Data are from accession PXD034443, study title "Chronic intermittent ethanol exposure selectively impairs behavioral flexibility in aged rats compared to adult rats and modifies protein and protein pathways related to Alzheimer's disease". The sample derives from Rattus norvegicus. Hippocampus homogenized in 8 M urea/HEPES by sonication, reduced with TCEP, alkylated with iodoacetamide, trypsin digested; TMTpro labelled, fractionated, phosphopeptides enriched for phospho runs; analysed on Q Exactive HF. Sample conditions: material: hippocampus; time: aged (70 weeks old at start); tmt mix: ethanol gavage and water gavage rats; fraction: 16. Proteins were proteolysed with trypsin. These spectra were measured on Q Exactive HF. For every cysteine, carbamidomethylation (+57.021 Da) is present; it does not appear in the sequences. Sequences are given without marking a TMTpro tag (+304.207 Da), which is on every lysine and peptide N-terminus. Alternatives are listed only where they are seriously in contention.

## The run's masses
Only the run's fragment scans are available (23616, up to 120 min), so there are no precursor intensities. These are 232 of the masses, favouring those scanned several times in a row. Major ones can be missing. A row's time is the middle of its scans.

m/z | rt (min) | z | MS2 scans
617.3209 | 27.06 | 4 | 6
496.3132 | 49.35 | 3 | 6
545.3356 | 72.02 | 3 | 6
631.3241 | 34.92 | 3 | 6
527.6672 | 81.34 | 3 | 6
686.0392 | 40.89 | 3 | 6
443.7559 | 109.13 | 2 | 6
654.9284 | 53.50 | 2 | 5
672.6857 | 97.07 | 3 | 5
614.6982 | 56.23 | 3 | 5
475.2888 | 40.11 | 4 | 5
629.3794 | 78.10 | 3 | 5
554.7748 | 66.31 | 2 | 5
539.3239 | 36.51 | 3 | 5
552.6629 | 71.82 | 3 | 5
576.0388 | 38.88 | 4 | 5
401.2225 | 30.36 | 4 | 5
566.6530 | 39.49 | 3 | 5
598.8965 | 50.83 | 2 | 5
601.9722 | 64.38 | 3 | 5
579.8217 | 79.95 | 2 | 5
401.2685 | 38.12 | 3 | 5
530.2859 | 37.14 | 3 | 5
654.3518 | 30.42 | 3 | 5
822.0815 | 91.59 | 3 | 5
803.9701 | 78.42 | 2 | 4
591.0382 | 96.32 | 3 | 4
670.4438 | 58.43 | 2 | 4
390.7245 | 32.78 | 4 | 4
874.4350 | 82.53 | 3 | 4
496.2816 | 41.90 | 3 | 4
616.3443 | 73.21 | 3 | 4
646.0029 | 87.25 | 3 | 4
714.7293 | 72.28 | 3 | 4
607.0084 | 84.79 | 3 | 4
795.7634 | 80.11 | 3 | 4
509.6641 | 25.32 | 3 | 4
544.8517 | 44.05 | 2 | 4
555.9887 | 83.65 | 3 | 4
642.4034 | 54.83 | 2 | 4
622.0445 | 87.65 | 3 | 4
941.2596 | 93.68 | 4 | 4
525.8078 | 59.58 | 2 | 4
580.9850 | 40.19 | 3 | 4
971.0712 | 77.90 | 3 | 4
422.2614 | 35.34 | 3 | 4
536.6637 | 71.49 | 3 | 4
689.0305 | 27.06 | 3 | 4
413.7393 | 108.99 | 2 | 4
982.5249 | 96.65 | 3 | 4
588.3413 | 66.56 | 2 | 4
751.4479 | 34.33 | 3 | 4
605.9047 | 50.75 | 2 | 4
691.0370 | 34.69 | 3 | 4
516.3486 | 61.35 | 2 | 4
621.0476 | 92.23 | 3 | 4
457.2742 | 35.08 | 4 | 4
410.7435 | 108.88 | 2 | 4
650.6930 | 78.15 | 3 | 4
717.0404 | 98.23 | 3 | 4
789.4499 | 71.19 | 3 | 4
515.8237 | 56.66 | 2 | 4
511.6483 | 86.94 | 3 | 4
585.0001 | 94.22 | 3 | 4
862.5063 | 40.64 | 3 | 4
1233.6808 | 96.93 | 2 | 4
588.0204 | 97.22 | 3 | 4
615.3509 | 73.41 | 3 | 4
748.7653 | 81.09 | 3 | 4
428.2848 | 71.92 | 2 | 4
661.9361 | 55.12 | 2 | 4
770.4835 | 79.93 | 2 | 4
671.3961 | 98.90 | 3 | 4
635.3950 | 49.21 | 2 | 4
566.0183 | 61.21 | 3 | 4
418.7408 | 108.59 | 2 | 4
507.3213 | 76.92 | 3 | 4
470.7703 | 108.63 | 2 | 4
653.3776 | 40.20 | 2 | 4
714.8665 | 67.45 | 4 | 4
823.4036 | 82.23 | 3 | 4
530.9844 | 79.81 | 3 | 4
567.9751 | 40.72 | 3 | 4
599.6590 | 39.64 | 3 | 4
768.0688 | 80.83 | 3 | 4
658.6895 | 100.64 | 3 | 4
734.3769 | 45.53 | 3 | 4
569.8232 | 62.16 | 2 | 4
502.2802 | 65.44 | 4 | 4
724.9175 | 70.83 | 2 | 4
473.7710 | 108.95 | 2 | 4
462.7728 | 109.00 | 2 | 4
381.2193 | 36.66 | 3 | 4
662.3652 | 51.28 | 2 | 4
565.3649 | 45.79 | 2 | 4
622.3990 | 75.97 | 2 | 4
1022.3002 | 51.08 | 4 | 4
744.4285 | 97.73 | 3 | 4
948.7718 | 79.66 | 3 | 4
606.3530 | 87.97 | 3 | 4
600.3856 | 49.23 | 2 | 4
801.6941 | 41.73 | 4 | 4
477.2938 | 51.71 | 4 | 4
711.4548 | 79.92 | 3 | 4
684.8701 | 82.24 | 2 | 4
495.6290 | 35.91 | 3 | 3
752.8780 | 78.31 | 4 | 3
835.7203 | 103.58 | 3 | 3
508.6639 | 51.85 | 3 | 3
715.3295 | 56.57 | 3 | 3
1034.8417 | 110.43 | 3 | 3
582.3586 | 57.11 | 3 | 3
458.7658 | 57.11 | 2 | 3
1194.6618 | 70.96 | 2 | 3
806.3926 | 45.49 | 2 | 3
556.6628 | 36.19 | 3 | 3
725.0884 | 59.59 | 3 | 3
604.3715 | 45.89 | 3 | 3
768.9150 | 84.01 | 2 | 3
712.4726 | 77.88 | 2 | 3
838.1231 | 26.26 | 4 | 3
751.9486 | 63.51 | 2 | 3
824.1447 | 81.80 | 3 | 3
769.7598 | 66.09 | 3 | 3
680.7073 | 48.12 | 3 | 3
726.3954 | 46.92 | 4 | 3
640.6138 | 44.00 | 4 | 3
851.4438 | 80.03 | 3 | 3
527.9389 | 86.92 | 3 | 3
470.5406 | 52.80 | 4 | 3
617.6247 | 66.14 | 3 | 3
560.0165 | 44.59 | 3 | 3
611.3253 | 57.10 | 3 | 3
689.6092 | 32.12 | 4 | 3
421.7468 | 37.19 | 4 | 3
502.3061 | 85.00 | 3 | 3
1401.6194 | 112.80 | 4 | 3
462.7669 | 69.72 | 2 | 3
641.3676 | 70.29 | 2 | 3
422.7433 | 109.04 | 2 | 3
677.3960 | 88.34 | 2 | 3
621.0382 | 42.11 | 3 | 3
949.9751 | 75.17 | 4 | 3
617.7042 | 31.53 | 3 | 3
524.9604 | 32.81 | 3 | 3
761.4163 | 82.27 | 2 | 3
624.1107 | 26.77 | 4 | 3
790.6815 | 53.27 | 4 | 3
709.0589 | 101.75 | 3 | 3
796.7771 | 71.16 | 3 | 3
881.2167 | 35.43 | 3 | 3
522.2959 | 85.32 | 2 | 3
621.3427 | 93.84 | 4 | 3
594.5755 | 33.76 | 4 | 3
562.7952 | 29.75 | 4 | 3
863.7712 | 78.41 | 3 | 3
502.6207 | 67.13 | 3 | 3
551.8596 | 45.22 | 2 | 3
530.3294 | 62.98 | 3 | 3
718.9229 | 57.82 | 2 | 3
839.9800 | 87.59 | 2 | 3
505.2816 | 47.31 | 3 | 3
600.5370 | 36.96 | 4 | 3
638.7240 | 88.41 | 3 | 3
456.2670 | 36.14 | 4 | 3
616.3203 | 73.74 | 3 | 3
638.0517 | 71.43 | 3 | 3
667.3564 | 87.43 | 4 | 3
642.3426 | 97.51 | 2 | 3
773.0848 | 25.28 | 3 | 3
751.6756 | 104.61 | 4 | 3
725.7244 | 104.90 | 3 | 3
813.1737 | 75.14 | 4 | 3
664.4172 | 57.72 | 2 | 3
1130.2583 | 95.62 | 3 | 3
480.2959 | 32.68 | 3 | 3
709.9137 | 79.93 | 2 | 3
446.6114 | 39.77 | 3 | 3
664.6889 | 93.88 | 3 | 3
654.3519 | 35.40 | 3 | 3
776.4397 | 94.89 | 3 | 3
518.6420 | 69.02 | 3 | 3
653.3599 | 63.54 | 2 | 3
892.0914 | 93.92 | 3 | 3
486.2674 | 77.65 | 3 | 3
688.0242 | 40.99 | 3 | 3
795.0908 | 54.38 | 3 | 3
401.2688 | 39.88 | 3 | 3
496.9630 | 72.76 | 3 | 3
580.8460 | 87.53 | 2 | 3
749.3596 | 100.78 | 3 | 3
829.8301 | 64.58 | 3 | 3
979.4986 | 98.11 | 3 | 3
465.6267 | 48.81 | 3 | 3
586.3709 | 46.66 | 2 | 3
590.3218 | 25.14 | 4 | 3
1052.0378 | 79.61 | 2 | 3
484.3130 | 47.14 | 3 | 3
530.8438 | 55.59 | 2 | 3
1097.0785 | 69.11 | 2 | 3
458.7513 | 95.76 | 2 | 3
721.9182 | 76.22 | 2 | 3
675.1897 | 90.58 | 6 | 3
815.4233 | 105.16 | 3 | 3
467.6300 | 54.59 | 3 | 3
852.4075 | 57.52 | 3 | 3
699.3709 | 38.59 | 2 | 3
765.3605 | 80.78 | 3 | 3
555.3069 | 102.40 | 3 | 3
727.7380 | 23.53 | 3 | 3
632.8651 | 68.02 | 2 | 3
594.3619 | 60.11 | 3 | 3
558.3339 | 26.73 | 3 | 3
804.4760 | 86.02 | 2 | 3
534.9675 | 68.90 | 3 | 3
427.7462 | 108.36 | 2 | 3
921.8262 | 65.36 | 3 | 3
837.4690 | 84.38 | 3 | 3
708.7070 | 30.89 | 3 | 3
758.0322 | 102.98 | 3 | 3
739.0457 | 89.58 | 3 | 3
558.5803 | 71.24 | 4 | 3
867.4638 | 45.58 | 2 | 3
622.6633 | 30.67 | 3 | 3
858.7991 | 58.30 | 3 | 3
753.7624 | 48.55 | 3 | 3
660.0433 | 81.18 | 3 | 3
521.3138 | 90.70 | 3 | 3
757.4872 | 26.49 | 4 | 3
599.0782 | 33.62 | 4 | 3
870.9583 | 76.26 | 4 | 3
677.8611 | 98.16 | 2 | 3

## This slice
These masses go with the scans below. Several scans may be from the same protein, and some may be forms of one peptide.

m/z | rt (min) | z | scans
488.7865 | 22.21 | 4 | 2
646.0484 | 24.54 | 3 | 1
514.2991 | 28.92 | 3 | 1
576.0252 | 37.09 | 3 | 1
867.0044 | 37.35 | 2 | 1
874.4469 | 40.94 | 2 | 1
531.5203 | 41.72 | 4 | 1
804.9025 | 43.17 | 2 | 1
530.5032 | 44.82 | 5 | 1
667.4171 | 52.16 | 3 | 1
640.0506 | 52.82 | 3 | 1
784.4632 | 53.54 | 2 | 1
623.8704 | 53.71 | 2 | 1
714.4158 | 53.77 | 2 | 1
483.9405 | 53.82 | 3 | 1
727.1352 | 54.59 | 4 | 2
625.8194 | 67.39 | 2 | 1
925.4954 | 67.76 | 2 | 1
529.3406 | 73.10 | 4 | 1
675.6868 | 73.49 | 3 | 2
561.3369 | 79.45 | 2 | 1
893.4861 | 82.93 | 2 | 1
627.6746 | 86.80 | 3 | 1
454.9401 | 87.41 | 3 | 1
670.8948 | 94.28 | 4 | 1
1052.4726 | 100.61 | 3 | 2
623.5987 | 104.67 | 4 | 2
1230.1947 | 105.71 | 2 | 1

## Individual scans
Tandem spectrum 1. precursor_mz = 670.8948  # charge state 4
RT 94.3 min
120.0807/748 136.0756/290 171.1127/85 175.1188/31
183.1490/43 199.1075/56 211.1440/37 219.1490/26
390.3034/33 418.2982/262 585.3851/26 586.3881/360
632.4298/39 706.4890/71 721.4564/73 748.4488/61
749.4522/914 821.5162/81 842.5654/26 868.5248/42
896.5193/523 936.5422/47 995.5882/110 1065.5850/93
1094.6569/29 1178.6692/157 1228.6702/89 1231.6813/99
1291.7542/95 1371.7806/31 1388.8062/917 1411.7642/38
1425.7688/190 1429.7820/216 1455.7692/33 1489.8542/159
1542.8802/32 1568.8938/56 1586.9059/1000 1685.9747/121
Best match: LPAYFVVPTPLLEDDVKR [near certain]
Source protein: Myotubularin-related protein 12 (Mtmr12, Q5FVM6)
Peaks accounted for:
y(11): 1586.9059
y(9): 1388.8062
b(4): 749.4522
immonium F: 120.0807
b(5): 896.5193
b(3): 586.3881
immonium Y: 136.0756
b(1): 418.2982
y(10): 1489.8542
y(7): 1178.6692
y(12): 1685.9747
b(6): 995.5882
y(8): 1291.7542
y(6): 1065.5850
PT-CO internal: 171.1127
y(4): 821.5162
a(4): 721.4564
y(3): 706.4890
y(11)-H2O: 1568.8938
PT internal: 199.1075
y(5): 936.5422
PL-CO internal: 183.1490
a(5): 868.5248
PL internal: 211.1440
a(1): 390.3034
y(1): 175.1188
b(7): 1094.6569

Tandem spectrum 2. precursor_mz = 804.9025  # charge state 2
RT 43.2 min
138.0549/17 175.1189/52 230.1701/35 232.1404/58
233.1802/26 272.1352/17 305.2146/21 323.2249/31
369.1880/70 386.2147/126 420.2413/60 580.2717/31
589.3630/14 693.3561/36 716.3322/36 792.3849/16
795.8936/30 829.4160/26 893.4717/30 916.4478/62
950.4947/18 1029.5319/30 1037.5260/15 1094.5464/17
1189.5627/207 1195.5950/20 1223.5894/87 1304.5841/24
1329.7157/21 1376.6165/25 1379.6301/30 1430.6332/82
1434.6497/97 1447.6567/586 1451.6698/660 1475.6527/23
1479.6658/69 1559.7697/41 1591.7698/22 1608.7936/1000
Best match: DCISLGSGEPNR [near certain]
Source protein: Dedicator of cyto-kinesis 3 (Dock3, F1M4N6)
Peaks accounted for:
p: 1608.7936
y(11): 1189.5627
y(3): 386.2147
b(9): 1223.5894
y(3)-NH3: 369.1880
y(9): 916.4478
b(1): 420.2413
y(1): 175.1189
y(7): 716.3322
b(3): 693.3561
b(2): 580.2717
b(5): 893.4717
y(10): 1029.5319
p-H2O^2: 795.8936
y(8): 829.4160
cleaved tag: 305.2146
a(9): 1195.5950
b(6): 950.4947
b(8): 1094.5464
y(2)-NH3: 272.1352
b(7): 1037.5260

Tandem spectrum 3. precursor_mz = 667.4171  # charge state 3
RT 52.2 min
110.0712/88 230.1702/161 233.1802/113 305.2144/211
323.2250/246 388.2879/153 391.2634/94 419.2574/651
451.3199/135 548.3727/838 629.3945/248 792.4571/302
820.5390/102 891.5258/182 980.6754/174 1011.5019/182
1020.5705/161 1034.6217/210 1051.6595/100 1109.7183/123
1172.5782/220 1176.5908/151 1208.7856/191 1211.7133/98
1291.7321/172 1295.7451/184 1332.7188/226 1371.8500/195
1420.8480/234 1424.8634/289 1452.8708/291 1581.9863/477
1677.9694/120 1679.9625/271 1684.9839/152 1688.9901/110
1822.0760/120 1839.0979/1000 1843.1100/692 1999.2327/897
Best match: NPLYVEKPK [near certain]
Source protein: Myotubularin-related protein 12 (Mtmr12, Q5FVM6)
Peaks accounted for:
y(2): 548.3727
b(1): 419.2574
y(8): 1581.9863
b(4): 792.4571
b(7): 1452.8708
b(3): 629.3945
cleaved tag: 305.2144
PLYVEK internal: 1034.6217
y(6): 1371.8500
y(5): 1208.7856
b(5): 891.5258
y(3): 980.6754
b(6): 1020.5705
y(1): 451.3199
y(4): 1109.7183
a(1): 391.2634

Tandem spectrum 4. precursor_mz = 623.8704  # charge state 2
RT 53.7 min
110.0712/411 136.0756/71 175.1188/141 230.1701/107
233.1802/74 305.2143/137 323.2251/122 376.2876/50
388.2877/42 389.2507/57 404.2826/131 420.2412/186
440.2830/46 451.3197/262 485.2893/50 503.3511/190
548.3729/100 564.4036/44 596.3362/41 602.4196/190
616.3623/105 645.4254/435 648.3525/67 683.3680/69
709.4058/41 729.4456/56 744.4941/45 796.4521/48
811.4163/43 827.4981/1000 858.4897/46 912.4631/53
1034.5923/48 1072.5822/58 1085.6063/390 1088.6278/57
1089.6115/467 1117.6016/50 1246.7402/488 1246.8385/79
Best match: DPVIETIR [near certain]
Source protein: Murinoglobulin-1 (Mug1, Q03626) (or a close relative)
Peaks accounted for:
y(7): 827.4981
p: 1246.7402
b(1): 420.2412
y(1): 175.1188
cleaved tag: 305.2143
b(3): 616.3623
y(3): 389.2507
b(4): 729.4456
b(5): 858.4897

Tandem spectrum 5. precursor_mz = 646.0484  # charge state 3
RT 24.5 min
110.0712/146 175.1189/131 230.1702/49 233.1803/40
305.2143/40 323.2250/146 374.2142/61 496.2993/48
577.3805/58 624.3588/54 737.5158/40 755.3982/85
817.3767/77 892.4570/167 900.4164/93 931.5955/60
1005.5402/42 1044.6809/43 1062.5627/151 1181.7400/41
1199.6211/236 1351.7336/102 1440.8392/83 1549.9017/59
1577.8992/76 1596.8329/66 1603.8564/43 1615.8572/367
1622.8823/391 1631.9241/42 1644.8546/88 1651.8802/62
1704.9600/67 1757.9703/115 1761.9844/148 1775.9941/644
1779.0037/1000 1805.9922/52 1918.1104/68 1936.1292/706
Best match: KHGIHMQHIAR [near certain]
Source protein: Low molecular weight phosphotyrosine protein phosphatase (Acp1, P41498)
Peaks accounted for:
p: 1936.1292
y(10): 1199.6211
y(7): 892.4570
y(9): 1062.5627
immonium H: 110.0712
y(1): 175.1189
y(6): 755.3982
b(7): 1440.8392
b(8): 1577.8992
b(3): 931.5955
a(8): 1549.9017
y(5): 624.3588
y(4): 496.2993
b(4): 1044.6809
y(8): 1005.5402
b(5): 1181.7400
b(1): 737.5158
cleaved tag: 305.2143

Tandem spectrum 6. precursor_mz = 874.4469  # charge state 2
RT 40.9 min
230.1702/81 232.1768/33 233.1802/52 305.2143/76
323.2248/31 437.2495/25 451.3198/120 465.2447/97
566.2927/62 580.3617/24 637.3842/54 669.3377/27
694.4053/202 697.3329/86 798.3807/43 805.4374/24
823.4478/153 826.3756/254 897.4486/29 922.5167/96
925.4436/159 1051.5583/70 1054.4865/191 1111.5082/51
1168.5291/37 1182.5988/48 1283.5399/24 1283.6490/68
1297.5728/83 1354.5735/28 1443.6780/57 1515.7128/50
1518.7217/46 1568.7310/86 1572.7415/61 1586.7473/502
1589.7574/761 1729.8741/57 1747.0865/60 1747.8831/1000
Best match: CTMEVEGGEK [near certain]
Source protein: Calcium-dependent secretion activator 1 (Cadps, Q62717)
Peaks accounted for:
p: 1747.8831
b(4): 826.3756
y(4): 694.4053
b(6): 1054.4865
b(5): 925.4436
y(5): 823.4478
y(1): 451.3198
b(1): 465.2447
y(6): 922.5167
b(3): 697.3329
b(9): 1297.5728
cleaved tag: 305.2143
y(7): 1051.5583
y(9): 1283.6490
b(2): 566.2927
y(3): 637.3842
b(7): 1111.5082
y(8): 1182.5988
a(4): 798.3807
b(8): 1168.5291
a(5): 897.4486
a(3): 669.3377
a(1): 437.2495
y(5)-H2O: 805.4374
y(2): 580.3617

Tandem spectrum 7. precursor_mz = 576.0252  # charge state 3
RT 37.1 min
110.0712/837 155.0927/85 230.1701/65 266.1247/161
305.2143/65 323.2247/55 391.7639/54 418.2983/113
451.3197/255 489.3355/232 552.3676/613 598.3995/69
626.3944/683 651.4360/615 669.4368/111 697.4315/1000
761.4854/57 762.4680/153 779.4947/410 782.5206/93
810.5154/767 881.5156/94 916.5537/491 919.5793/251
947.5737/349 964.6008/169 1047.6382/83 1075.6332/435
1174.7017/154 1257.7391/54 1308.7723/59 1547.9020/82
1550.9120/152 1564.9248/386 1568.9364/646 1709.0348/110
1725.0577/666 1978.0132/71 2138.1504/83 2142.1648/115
Best match: LAHAIHQVTK [near certain]
Source protein: Aspartate aminotransferase, mitochondrial (Got2, P00507)
Peaks accounted for:
b(4): 697.4315
immonium H: 110.0712
b(5): 810.5154
b(3): 626.3944
y(3): 651.4360
y(2): 552.3676
y(5): 916.5537
b(7): 1075.6332
y(4): 779.4947
b(6): 947.5737
y(1): 451.3197
a(6): 919.5793
b(2): 489.3355
HQ internal: 266.1247
b(8): 1174.7017
y(4)-NH3: 762.4680
b(1): 418.2983
a(4): 669.4368
a(5): 782.5206
a(7): 1047.6382
a(3): 598.3995
cleaved tag: 305.2143
y(9): 1308.7723
y(4)-H2O: 761.4854
b(9)-H2O: 1257.7391

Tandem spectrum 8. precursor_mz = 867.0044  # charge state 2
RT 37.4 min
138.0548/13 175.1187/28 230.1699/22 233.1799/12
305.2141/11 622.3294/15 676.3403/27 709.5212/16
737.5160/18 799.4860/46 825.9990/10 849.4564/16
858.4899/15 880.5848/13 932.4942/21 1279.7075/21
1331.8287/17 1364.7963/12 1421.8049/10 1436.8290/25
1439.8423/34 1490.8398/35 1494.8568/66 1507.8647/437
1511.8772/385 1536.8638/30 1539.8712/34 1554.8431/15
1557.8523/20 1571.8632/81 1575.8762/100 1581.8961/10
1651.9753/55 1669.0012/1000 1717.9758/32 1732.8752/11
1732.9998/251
Best match: KM(ox)NLGVGAYR [very likely]
Source protein: Aspartate aminotransferase, mitochondrial (Got2, P00507)
Peaks accounted for:
p: 1732.9998
y(1): 175.1187
y(9)-CH4SO: 932.4942
b(1): 737.5160
b(8)-CH4SO: 1331.8287
y(8): 849.4564
a(1): 709.5212
y(6): 622.3294
p-NH3^2: 858.4899
cleaved tag: 305.2141

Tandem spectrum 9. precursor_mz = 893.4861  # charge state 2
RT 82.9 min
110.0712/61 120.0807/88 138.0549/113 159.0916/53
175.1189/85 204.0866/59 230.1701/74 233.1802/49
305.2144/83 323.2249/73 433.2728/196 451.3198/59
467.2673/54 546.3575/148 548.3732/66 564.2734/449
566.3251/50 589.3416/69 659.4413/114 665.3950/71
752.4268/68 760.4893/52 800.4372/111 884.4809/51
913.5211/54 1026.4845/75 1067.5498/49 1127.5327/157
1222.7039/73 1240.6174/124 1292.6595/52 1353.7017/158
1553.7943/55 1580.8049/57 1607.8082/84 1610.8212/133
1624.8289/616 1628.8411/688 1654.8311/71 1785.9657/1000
Best match: QLITSFLDSSQSR [near certain]
Source protein: Reelin (Reln, P58751)
Peaks accounted for:
p: 1785.9657
y(5): 564.2734
b(1): 433.2728
y(12): 1353.7017
y(10): 1127.5327
b(2): 546.3575
y(11): 1240.6174
b(3): 659.4413
immonium F: 120.0807
y(1): 175.1189
cleaved tag: 305.2144
y(9): 1026.4845
b(8): 1222.7039
b(4): 760.4893
p-H2O^2: 884.4809

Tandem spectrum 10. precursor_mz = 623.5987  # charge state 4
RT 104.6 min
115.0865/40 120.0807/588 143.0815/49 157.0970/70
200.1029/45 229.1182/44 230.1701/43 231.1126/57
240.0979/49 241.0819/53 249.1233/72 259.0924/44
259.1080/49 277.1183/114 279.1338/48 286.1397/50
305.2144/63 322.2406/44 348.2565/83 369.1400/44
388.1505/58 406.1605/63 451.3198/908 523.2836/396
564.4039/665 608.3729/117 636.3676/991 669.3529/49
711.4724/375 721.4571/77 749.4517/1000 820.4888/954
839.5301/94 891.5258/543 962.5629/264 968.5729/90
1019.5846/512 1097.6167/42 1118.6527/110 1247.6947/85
Best match: W(diox)LLAAAGVEFEEQFLK [very likely]
Source protein: Glutathione S-transferase alpha-3 (Gsta3, P04904)
Peaks accounted for:
b(3): 749.4517
b(2): 636.3676
b(4): 820.4888
y(1): 451.3198
y(2): 564.4039
immonium F: 120.0807
b(5): 891.5258
b(7): 1019.5846
b(1): 523.2836
y(3): 711.4724
b(6): 962.5629
a(2): 608.3729
EF internal: 277.1183
b(8): 1118.6527
y(4): 839.5301
y(5): 968.5729
b(9): 1247.6947
a(3): 721.4571
EF-CO internal: 249.1233
GV internal: 157.0970
EFE internal: 406.1605
cleaved tag: 305.2144
EFE-H2O internal: 388.1505
EE-H2O internal: 241.0819
GVE internal: 286.1397
AA internal: 143.0815
EF-H2O internal: 259.1080
AAG internal: 200.1029
EE internal: 259.0924
VE internal: 229.1182
y(6): 1097.6167
AA-CO internal: 115.0865

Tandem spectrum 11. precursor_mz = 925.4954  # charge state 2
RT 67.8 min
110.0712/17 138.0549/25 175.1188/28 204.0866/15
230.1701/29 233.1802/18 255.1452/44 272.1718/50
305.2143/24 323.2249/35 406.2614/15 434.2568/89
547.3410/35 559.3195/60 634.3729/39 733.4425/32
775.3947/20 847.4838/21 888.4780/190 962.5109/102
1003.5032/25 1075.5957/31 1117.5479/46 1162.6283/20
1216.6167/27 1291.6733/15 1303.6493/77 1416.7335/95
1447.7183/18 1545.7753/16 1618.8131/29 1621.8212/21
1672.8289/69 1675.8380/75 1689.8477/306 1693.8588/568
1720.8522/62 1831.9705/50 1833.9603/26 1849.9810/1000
Best match: ELSVNDLSESSIPR [near certain]
Source protein: Motile sperm domain-containing protein 2 (Mospd2, A0A0G2K8D1)
Peaks accounted for:
p: 1849.9810
y(8): 888.4780
b(6): 962.5109
y(13): 1416.7335
b(1): 434.2568
y(12): 1303.6493
y(5): 559.3195
y(2): 272.1718
y(10): 1117.5479
y(2)-NH3: 255.1452
b(3): 634.3729
b(2): 547.3410
b(4): 733.4425
b(7): 1075.5957
y(1): 175.1188
y(11): 1216.6167
y(9): 1003.5032
cleaved tag: 305.2143
b(5): 847.4838
y(7): 775.3947
b(8): 1162.6283
b(11)-H2O: 1447.7183
b(9): 1291.6733
a(1): 406.2614

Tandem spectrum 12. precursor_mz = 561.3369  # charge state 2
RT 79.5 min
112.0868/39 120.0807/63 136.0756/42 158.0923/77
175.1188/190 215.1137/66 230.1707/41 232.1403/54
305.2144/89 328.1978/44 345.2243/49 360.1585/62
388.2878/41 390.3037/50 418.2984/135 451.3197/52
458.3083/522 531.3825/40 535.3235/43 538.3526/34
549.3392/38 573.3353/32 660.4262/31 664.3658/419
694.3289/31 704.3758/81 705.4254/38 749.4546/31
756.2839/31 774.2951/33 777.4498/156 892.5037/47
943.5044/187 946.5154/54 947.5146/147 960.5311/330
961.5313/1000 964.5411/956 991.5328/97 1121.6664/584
Best match: IMDILGR [near certain]
Source protein: Dedicator of cyto-kinesis 3 (Dock3, F1M4N6)
Peaks accounted for:
p: 1121.6664
y(4): 458.3083
b(3): 664.3658
y(1): 175.1188
b(4): 777.4498
b(1): 418.2984
cleaved tag: 305.2144
y(6): 704.3758
y(1)-NH3: 158.0923
y(2)-NH3: 215.1137
MDI internal: 360.1585
y(2): 232.1403
a(1): 390.3037
y(3): 345.2243
y(3)-NH3: 328.1978
immonium R-NH3: 112.0868
b(2): 549.3392
y(5): 573.3353
a(4): 749.4546

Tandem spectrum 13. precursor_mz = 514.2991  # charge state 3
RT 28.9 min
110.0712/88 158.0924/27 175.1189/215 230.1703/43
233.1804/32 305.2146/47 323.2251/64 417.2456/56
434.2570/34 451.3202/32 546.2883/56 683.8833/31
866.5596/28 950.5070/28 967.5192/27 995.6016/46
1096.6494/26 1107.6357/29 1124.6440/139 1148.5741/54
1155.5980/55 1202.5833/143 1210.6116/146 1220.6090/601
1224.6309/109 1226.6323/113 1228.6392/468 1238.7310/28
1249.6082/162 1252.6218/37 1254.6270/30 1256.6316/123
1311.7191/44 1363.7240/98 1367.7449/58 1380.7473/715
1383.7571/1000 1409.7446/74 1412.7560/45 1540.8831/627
Best match: EKEELER [very likely]
Source protein: Calcium-dependent secretion activator 1 (Cadps, Q62717)
Peaks accounted for:
p: 1540.8831
y(1): 175.1189
b(4): 1124.6440
y(3): 417.2456
y(4): 546.2883
cleaved tag: 305.2146
b(3): 995.6016
b(1): 434.2570
b(6)^2: 683.8833
y(6): 1107.6357
b(2): 866.5596
y(1)-NH3: 158.0924
a(4): 1096.6494

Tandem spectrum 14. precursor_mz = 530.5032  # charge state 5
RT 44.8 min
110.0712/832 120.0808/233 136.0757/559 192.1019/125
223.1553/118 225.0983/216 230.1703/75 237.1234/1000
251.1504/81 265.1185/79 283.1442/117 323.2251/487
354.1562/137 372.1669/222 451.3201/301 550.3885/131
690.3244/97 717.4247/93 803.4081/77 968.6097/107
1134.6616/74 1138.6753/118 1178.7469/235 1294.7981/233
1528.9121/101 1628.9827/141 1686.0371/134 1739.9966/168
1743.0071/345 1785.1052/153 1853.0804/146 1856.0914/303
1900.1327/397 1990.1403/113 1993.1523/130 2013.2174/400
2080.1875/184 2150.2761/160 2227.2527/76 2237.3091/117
Best match: no reliable match

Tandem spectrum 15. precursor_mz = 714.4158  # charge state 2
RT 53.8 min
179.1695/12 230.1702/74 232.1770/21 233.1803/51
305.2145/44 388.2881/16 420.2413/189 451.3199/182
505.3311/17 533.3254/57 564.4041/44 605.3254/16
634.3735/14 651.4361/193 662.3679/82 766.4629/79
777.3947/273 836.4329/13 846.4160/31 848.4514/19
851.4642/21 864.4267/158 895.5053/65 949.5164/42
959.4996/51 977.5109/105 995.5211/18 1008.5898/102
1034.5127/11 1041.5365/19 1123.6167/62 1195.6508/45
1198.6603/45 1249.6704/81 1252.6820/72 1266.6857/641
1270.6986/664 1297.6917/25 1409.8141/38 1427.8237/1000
Best match: DIEDSIK [near certain]
Source protein: Annexin A3 (Anxa3, P14669)
Peaks accounted for:
p: 1427.8237
b(4): 777.3947
y(3): 651.4361
b(1): 420.2413
y(1): 451.3199
b(5): 864.4267
b(6): 977.5109
y(6): 1008.5898
b(3): 662.3679
y(4): 766.4629
y(5): 895.5053
b(2): 533.3254
b(6)-H2O: 959.4996
cleaved tag: 305.2145
y(2): 564.4041
a(6): 949.5164
b(5)-H2O: 846.4160
a(2): 505.3311
a(3): 634.3735
a(5): 836.4329

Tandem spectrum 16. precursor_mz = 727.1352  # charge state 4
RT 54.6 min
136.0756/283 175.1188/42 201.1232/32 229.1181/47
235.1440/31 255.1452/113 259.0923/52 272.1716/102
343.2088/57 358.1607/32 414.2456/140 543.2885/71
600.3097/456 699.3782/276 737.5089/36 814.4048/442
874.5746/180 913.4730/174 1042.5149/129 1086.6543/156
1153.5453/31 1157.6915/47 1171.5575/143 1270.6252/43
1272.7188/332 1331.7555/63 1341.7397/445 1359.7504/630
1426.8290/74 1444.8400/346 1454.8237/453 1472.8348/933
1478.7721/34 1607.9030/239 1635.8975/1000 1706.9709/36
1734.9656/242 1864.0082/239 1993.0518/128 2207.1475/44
Best match: KHPDADSLYVEEVDVGEAAPR [near certain]
Source protein: Aminoacyl tRNA synthetase complex-interacting multifunctional protein 1 (Aimp1, Q4G079)
Peaks accounted for:
b(9): 1635.8975
b(8): 1472.8348
b(7): 1359.7504
y(6): 600.3097
b(8)-H2O: 1454.8237
b(7)-H2O: 1341.7397
y(8): 814.4048
a(8): 1444.8400
b(6): 1272.7188
immonium Y: 136.0756
y(7): 699.3782
b(10): 1734.9656
a(9): 1607.9030
b(11): 1864.0082
b(2): 874.5746
y(9): 913.4730
b(4): 1086.6543
y(11): 1171.5575
y(4): 414.2456
y(10): 1042.5149
b(12): 1993.0518
y(2)-NH3: 255.1452
y(2): 272.1716
y(5): 543.2885
a(7): 1331.7555
y(3): 343.2088
EE internal: 259.0923
VE internal: 229.1181
b(5): 1157.6915
b(14): 2207.1475
y(12): 1270.6252
y(1): 175.1188
b(1): 737.5089
a(10): 1706.9709
SL internal: 201.1232
VEE internal: 358.1607
y(11)-H2O: 1153.5453

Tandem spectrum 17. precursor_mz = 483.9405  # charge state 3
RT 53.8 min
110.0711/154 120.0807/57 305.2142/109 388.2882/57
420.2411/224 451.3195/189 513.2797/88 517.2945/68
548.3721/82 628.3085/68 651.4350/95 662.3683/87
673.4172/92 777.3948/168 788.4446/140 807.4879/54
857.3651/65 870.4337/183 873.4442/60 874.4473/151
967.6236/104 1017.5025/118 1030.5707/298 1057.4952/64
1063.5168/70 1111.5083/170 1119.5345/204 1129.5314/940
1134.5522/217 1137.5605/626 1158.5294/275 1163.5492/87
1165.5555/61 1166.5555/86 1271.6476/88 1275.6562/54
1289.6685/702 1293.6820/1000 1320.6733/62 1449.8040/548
Best match: DIEDSIK with a sodium ion in place of a proton (+21.982 Da); the site is not settled [toss-up]
Source protein: Annexin A3 (Anxa3, P14669), if the peptide is right
Peaks accounted for:
p: 1449.8040
y(6): 1030.5707
b(1): 420.2411
y(1): 451.3195
y(4): 788.4446
cleaved tag: 305.2142
y(3): 651.4350
b(3): 662.3683

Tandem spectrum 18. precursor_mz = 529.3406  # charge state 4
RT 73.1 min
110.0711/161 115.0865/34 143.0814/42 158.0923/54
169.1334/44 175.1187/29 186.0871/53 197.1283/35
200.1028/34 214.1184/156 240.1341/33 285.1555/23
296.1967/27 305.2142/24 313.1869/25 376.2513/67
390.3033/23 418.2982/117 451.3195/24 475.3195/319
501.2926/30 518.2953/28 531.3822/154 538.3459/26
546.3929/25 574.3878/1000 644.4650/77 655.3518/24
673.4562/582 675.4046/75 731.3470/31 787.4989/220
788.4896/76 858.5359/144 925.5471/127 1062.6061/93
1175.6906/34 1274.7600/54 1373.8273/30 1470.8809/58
Best match: ILLPVVLHHIHLHLR [near certain]
Source protein: Dedicator of cyto-kinesis 3 (Dock3, F1M4N6)
Peaks accounted for:
immonium H: 110.0711
b(2): 531.3822
y(7): 925.5471
b(1): 418.2982
y(8): 1062.6061
b(3): 644.4650
y(6): 788.4896
y(5): 675.4046
y(12): 1470.8809
y(10): 1274.7600
y(1)-NH3: 158.0923
y(9): 1175.6906
y(11): 1373.8273
LHHI internal: 501.2926
y(1): 175.1187
PVV internal: 296.1967
y(4): 538.3459
cleaved tag: 305.2142
a(1): 390.3033

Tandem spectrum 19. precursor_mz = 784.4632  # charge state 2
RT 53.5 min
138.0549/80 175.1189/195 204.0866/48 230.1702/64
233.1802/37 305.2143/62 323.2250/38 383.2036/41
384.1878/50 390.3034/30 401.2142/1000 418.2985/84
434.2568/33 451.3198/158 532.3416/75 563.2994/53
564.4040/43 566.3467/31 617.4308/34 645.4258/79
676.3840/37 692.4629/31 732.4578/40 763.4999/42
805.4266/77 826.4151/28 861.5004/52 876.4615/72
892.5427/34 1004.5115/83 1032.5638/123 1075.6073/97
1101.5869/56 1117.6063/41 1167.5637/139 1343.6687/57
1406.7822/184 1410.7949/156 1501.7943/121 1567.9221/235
Best match: EEIEAQIK [toss-up]; EELEAQLK [toss-up]
The I/L forms fit the peaks equally well.
Source protein: 26S proteasome non-ATPase regulatory subunit 9 (Psmd9, Q9WTV5)
Peaks accounted for (top candidate):
p: 1567.9221
y(1): 451.3198
b(4): 805.4266
b(5): 876.4615
cleaved tag: 305.2143
b(2): 563.2994
y(2): 564.4040
y(4): 763.4999
b(7): 1117.6063
b(3): 676.3840
y(5): 892.5427
b(1): 434.2568
y(3): 692.4629

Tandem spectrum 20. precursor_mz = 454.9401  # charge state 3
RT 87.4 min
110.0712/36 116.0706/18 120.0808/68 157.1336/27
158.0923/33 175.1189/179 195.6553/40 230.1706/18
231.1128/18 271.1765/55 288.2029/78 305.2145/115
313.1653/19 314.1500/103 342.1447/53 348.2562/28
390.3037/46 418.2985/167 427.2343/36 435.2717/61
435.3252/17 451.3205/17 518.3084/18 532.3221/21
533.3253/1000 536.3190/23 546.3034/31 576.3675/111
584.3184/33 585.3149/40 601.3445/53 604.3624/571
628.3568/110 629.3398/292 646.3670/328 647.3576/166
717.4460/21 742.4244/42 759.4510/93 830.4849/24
Best match: LDALQT(-h2o)FIR [likely]
Source protein: Calcium-dependent secretion activator 1 (Cadps, Q62717), if the peptide is right
Peaks accounted for:
b(2): 533.3253
b(3): 604.3624
y(5): 646.3670
y(5)-NH3: 629.3398
y(1): 175.1189
b(1): 418.2985
cleaved tag: 305.2145
a(3): 576.3675
y(5)-H2O: 628.3568
y(6): 759.4510
y(2): 288.2029
immonium F: 120.0808
y(3): 435.2717
y(2)-NH3: 271.1765
a(1): 390.3037
y(6)-NH3: 742.4244
y(1)-NH3: 158.0923
y(7): 830.4849
b(4): 717.4460
y(4): 518.3084
T(-h2o)F internal: 231.1128

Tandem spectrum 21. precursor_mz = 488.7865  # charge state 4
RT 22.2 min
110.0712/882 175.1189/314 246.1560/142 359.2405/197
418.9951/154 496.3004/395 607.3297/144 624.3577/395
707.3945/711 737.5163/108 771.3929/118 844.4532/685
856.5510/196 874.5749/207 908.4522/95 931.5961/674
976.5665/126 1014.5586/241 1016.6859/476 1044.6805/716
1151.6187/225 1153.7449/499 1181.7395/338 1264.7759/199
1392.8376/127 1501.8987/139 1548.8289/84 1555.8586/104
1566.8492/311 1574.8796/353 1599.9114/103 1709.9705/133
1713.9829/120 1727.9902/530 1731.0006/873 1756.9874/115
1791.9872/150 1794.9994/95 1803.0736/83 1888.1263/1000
Relative to scan 5, this peptide measures about 15.99 Da heavier. Shared peaks include scan 5's b(1), b(3), b(4), b(5), y(1), y(4) and y(5). Shifted by that mass: that scan's y(6) to 771.3929, y(7) to 908.4522.
Best match: KHGIHM(ox)QHIAR [near certain]
Source protein: Low molecular weight phosphotyrosine protein phosphatase (Acp1, P41498)
Peaks accounted for:
immonium H: 110.0712
b(4): 1044.6805
y(6)-CH4SO: 707.3945
y(7)-CH4SO: 844.4532
b(3): 931.5961
a(5): 1153.7449
a(4): 1016.6859
y(5): 624.3577
y(4): 496.3004
b(5): 1181.7395
y(1): 175.1189
y(9)-CH4SO: 1014.5586
y(10)-CH4SO: 1151.6187
b(2): 874.5749
b(6)-CH4SO: 1264.7759
y(3): 359.2405
y(5)-NH3: 607.3297
y(2): 246.1560
b(7)-CH4SO: 1392.8376
p^2: 976.5665
y(6): 771.3929
b(1): 737.5163
y(7): 908.4522

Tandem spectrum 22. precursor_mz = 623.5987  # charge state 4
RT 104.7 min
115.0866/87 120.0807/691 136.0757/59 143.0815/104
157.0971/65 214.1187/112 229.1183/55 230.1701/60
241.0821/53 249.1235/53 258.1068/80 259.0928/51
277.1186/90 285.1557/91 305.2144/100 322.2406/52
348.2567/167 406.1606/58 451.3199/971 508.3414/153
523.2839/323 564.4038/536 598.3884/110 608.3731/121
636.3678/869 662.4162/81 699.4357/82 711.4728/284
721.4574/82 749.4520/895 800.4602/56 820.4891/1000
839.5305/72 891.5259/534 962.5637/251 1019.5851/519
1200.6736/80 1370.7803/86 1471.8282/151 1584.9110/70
Same precursor as scan 10 and at about the same time. The peaks in common include scan 10's b(4), b(5), b(6), b(7), y(1), y(2), y(3) and y(4).
Best match: W(diox)LLAAAGVEFEEQFLK [very likely]
Source protein: Glutathione S-transferase alpha-3 (Gsta3, P04904)
Peaks accounted for:
b(4): 820.4891
y(1): 451.3199
b(3): 749.4520
b(2): 636.3678
immonium F: 120.0807
y(2): 564.4038
b(5): 891.5259
b(7): 1019.5851
b(1): 523.2839
y(3): 711.4728
b(6): 962.5637
a(2): 608.3731
AAA internal: 214.1187
AA internal: 143.0815
cleaved tag: 305.2144
EF internal: 277.1186
AA-CO internal: 115.0866
a(3): 721.4574
EQ internal: 258.1068
y(4): 839.5305
GV internal: 157.0971
EFE internal: 406.1606
VE internal: 229.1183
EE-H2O internal: 241.0821
EF-CO internal: 249.1235
EE internal: 259.0928

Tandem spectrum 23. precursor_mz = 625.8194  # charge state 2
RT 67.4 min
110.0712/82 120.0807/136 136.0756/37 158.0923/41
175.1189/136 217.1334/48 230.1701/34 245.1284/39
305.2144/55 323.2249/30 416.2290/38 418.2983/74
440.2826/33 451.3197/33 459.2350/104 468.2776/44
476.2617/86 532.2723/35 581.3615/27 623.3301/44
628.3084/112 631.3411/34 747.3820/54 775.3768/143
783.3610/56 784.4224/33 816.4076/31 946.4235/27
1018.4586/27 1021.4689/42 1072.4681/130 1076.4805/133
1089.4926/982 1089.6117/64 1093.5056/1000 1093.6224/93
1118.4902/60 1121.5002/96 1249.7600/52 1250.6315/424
Best match: YCFPFGR [very likely]
Source protein: Calcium-dependent secretion activator 1 (Cadps, Q62717)
Peaks accounted for:
p: 1250.6315
b(3): 775.3768
y(1): 175.1189
immonium F: 120.0807
b(2): 628.3084
y(4)-NH3: 459.2350
y(4): 476.2617
y(6): 783.3610
cleaved tag: 305.2144
a(3): 747.3820
y(5): 623.3301
b(1): 468.2776
y(1)-NH3: 158.0923
immonium Y: 136.0756
a(1): 440.2826

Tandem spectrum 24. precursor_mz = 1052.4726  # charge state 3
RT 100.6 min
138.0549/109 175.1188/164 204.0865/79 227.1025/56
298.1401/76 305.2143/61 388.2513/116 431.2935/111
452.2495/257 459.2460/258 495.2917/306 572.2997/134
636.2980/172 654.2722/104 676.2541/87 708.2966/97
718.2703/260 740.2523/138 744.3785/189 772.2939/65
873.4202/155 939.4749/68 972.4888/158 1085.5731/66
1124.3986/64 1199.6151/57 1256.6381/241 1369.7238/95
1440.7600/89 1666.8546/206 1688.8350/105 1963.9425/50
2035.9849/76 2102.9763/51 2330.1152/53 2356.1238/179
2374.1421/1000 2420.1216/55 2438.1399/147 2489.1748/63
Best match: unidentified

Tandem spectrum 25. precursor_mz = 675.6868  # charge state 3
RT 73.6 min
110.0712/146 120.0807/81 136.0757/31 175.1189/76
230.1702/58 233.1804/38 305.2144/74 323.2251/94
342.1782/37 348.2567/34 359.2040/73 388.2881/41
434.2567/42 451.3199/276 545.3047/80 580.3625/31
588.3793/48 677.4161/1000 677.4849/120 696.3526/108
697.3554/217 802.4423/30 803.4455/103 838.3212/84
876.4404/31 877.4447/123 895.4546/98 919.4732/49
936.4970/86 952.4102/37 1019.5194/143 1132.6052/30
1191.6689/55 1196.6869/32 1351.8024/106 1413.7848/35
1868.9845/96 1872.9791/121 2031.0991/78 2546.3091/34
Best match: EFDPTITDGSLSVPSR [very likely]
Source protein: Non-muscle caldesmon (Cald1, Q62736)
Peaks accounted for:
b(3): 696.3526
immonium F: 120.0807
y(5): 545.3047
y(1): 175.1189
cleaved tag: 305.2144
y(3): 359.2040
b(1): 434.2567
y(3)-NH3: 342.1782
b(5)-H2O: 876.4404
y(8): 802.4423

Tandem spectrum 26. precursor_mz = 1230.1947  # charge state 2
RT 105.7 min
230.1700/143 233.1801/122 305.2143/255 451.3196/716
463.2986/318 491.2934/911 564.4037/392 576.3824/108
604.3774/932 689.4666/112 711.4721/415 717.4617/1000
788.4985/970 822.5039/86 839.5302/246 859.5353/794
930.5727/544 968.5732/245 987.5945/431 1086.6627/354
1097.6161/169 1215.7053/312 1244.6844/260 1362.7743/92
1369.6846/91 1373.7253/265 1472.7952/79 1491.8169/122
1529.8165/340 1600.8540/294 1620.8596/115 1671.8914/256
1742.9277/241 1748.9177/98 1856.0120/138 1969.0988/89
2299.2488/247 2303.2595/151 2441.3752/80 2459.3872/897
Compared with scan 10, the neutral mass is about 31.99 Da lighter. Recurring here: scan 10's y(1), y(2), y(3), y(4), y(5) and y(6). Shifted by that mass: scan 10's b(1) to 491.2934, b(2) to 604.3774, b(3) to 717.4617, b(4) to 788.4985, b(5) to 859.5353.
Best match: WLLAAAGVEFEEQFLK [near certain]
Source protein: Glutathione S-transferase alpha-3 (Gsta3, P04904)
Peaks accounted for:
b(3): 717.4617
b(4): 788.4985
b(2): 604.3774
b(1): 491.2934
p: 2459.3872
b(5): 859.5353
y(1): 451.3196
b(6): 930.5727
b(7): 987.5945
y(3): 711.4721
y(2): 564.4037
b(8): 1086.6627
y(10): 1529.8165
a(1): 463.2986
b(9): 1215.7053
y(11): 1600.8540
y(8): 1373.7253
y(7): 1244.6844
y(12): 1671.8914
cleaved tag: 305.2143
y(4): 839.5302
y(5): 968.5732
y(13): 1742.9277
y(6): 1097.6161
y(14): 1856.0120
b(11): 1491.8169
b(12): 1620.8596
a(3): 689.4666
a(2): 576.3824
b(13): 1748.9177
b(10): 1362.7743
y(15): 1969.0988
y(4)-NH3: 822.5039
y(9): 1472.7952

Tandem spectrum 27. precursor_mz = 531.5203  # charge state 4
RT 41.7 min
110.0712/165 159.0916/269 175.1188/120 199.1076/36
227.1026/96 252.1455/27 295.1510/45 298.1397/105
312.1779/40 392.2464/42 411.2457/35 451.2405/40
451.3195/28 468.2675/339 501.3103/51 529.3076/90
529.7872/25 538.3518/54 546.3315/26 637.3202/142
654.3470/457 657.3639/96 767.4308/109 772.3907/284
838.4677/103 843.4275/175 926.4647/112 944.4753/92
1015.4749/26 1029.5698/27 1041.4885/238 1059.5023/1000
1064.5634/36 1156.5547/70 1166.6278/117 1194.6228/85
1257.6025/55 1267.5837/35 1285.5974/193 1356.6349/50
Best match: SHQDATDPEALWGVHR [near certain]
Source protein: Inverted formin 2 (Inf2, A0ABK0LVR6)
Peaks accounted for:
b(7): 1059.5023
y(5): 654.3470
y(4): 468.2675
b(4): 772.3907
immonium W: 159.0916
b(7)-H2O: 1041.4885
b(9): 1285.5974
b(5): 843.4275
immonium H: 110.0712
y(5)-NH3: 637.3202
y(1): 175.1188
b(6)-H2O: 926.4647
y(6): 767.4308
PEA internal: 298.1397
y(7): 838.4677
PE internal: 227.1026
b(3): 657.3639
b(6): 944.4753
b(2): 529.3076
b(8): 1156.5547
a(9): 1257.6025
a(2): 501.3103
b(10): 1356.6349
y(2)-NH3: 295.1510
b(1): 392.2464
y(2): 312.1779
y(4)-NH3: 451.2405
PE-CO internal: 199.1076
y(9): 1064.5634
b(9)-H2O: 1267.5837
y(3): 411.2457

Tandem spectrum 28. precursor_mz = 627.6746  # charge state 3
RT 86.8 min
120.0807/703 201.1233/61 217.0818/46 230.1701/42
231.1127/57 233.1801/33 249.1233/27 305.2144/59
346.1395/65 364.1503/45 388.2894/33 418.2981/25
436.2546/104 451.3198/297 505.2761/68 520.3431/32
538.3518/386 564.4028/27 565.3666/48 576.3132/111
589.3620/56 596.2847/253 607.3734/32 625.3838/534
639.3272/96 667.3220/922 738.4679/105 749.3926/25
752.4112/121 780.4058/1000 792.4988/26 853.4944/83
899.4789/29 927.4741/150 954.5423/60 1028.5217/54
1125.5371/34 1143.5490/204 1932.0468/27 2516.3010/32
Best match: MCALFTDLSSK [near certain]
Source protein: Dedicator of cyto-kinesis 3 (Dock3, F1M4N6)
Peaks accounted for:
b(4): 780.4058
b(3): 667.3220
immonium F: 120.0807
y(3): 625.3838
y(2): 538.3518
y(1): 451.3198
b(2): 596.2847
b(7): 1143.5490
b(5): 927.4741
a(4): 752.4112
y(4): 738.4679
b(1): 436.2546
a(3): 639.3272
y(5): 853.4944
FTD-H2O internal: 346.1395
LS internal: 201.1233
y(6): 954.5423
cleaved tag: 305.2144
FT-H2O internal: 231.1127
b(6): 1028.5217
TD internal: 217.0818
FTD internal: 364.1503
b(7)-H2O: 1125.5371
y(3)-H2O: 607.3734
y(2)-H2O: 520.3431
a(5): 899.4789
FT internal: 249.1233

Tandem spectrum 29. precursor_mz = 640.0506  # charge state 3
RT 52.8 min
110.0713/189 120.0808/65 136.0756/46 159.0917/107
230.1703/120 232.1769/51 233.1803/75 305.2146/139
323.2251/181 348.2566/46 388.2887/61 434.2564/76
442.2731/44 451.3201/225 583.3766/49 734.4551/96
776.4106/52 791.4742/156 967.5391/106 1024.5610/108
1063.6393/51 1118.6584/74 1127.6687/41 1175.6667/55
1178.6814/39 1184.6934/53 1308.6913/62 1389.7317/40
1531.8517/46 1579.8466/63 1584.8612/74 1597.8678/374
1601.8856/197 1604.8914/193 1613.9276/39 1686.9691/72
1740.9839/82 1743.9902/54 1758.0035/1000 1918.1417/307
Best match: EFNKGPWK [near certain]
Source protein: DNA damage-binding protein 1 (Ddb1, Q9ESW0)
Peaks accounted for:
p: 1918.1417
y(1): 451.3201
y(4): 791.4742
cleaved tag: 305.2146
immonium W: 159.0917
y(3): 734.4551
b(1): 434.2564
immonium F: 120.0808
b(5): 1184.6934
b(4): 1127.6687

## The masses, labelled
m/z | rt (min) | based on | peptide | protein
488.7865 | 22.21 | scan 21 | KHGIHM(ox)QHIAR | Acp1
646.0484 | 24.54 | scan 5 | KHGIHMQHIAR | Acp1
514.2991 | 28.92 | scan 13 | EKEELER | Cadps
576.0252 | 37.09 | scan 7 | LAHAIHQVTK | Got2
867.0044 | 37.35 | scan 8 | KM(ox)NLGVGAYR | Got2
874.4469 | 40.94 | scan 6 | CTMEVEGGEK | Cadps
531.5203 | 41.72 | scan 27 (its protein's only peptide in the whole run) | SHQDATDPEALWGVHR | Inf2 (rests on one peptide)
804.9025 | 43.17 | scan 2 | DCISLGSGEPNR | Dock3
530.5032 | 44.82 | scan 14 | not assigned | -
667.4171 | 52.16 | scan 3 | NPLYVEKPK | Mtmr12
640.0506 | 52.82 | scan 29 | EFNKGPWK | Ddb1
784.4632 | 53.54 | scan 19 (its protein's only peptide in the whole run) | EEIEAQIK (I or L uncertain) | Psmd9 (rests on one peptide)
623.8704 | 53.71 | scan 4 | DPVIETIR | Mug1 (or a close relative)
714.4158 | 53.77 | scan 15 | DIEDSIK | Anxa3
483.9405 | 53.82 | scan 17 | DIEDSIK plus a sodium ion in place of a proton (+21.982 Da), site not determined (only a guess) | Anxa3, if the peptide is right
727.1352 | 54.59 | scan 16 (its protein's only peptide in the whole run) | KHPDADSLYVEEVDVGEAAPR | Aimp1 (rests on one peptide)
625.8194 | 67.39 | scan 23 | YCFPFGR | Cadps
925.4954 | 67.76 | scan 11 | ELSVNDLSESSIPR | Mospd2
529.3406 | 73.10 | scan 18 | ILLPVVLHHIHLHLR | Dock3
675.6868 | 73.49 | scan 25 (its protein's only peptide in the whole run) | EFDPTITDGSLSVPSR | Cald1 (rests on one peptide)
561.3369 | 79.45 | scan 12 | IMDILGR | Dock3
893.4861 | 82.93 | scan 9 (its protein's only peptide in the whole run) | QLITSFLDSSQSR | Reln (rests on one peptide)
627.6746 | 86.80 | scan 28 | MCALFTDLSSK | Dock3
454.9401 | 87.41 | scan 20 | LDALQT(-h2o)FIR (uncertain) | Cadps, if the peptide is right
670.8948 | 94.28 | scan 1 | LPAYFVVPTPLLEDDVKR | Mtmr12
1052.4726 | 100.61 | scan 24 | not assigned | -
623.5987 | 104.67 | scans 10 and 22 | W(diox)LLAAAGVEFEEQFLK | Gsta3
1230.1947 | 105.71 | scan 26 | WLLAAAGVEFEEQFLK | Gsta3

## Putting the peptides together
- Scans 1 and 3: 2 peptides of Myotubularin-related protein 12 (Mtmr12, Q5FVM6). These scans cover residues 240-257 and 539-547 of its 748 residues.
- Scans 2, 12, 18 and 28: 4 peptides of Dedicator of cyto-kinesis 3 (Dock3, F1M4N6). These scans cover residues 271-281, 460-471, 622-628 and 854-868 of its 2071 residues.
- Scans 6, 13 and 23: 3 peptides of Calcium-dependent secretion activator 1 (Cadps, Q62717). These scans cover residues 99-105, 419-428 and 797-803 of its 1289 residues. Scan 20 may belong here too.
- Scans 7 and 8: 2 peptides of Aspartate aminotransferase, mitochondrial (Got2, P00507). These scans cover residues 59-68 and 421-430 of its 430 residues.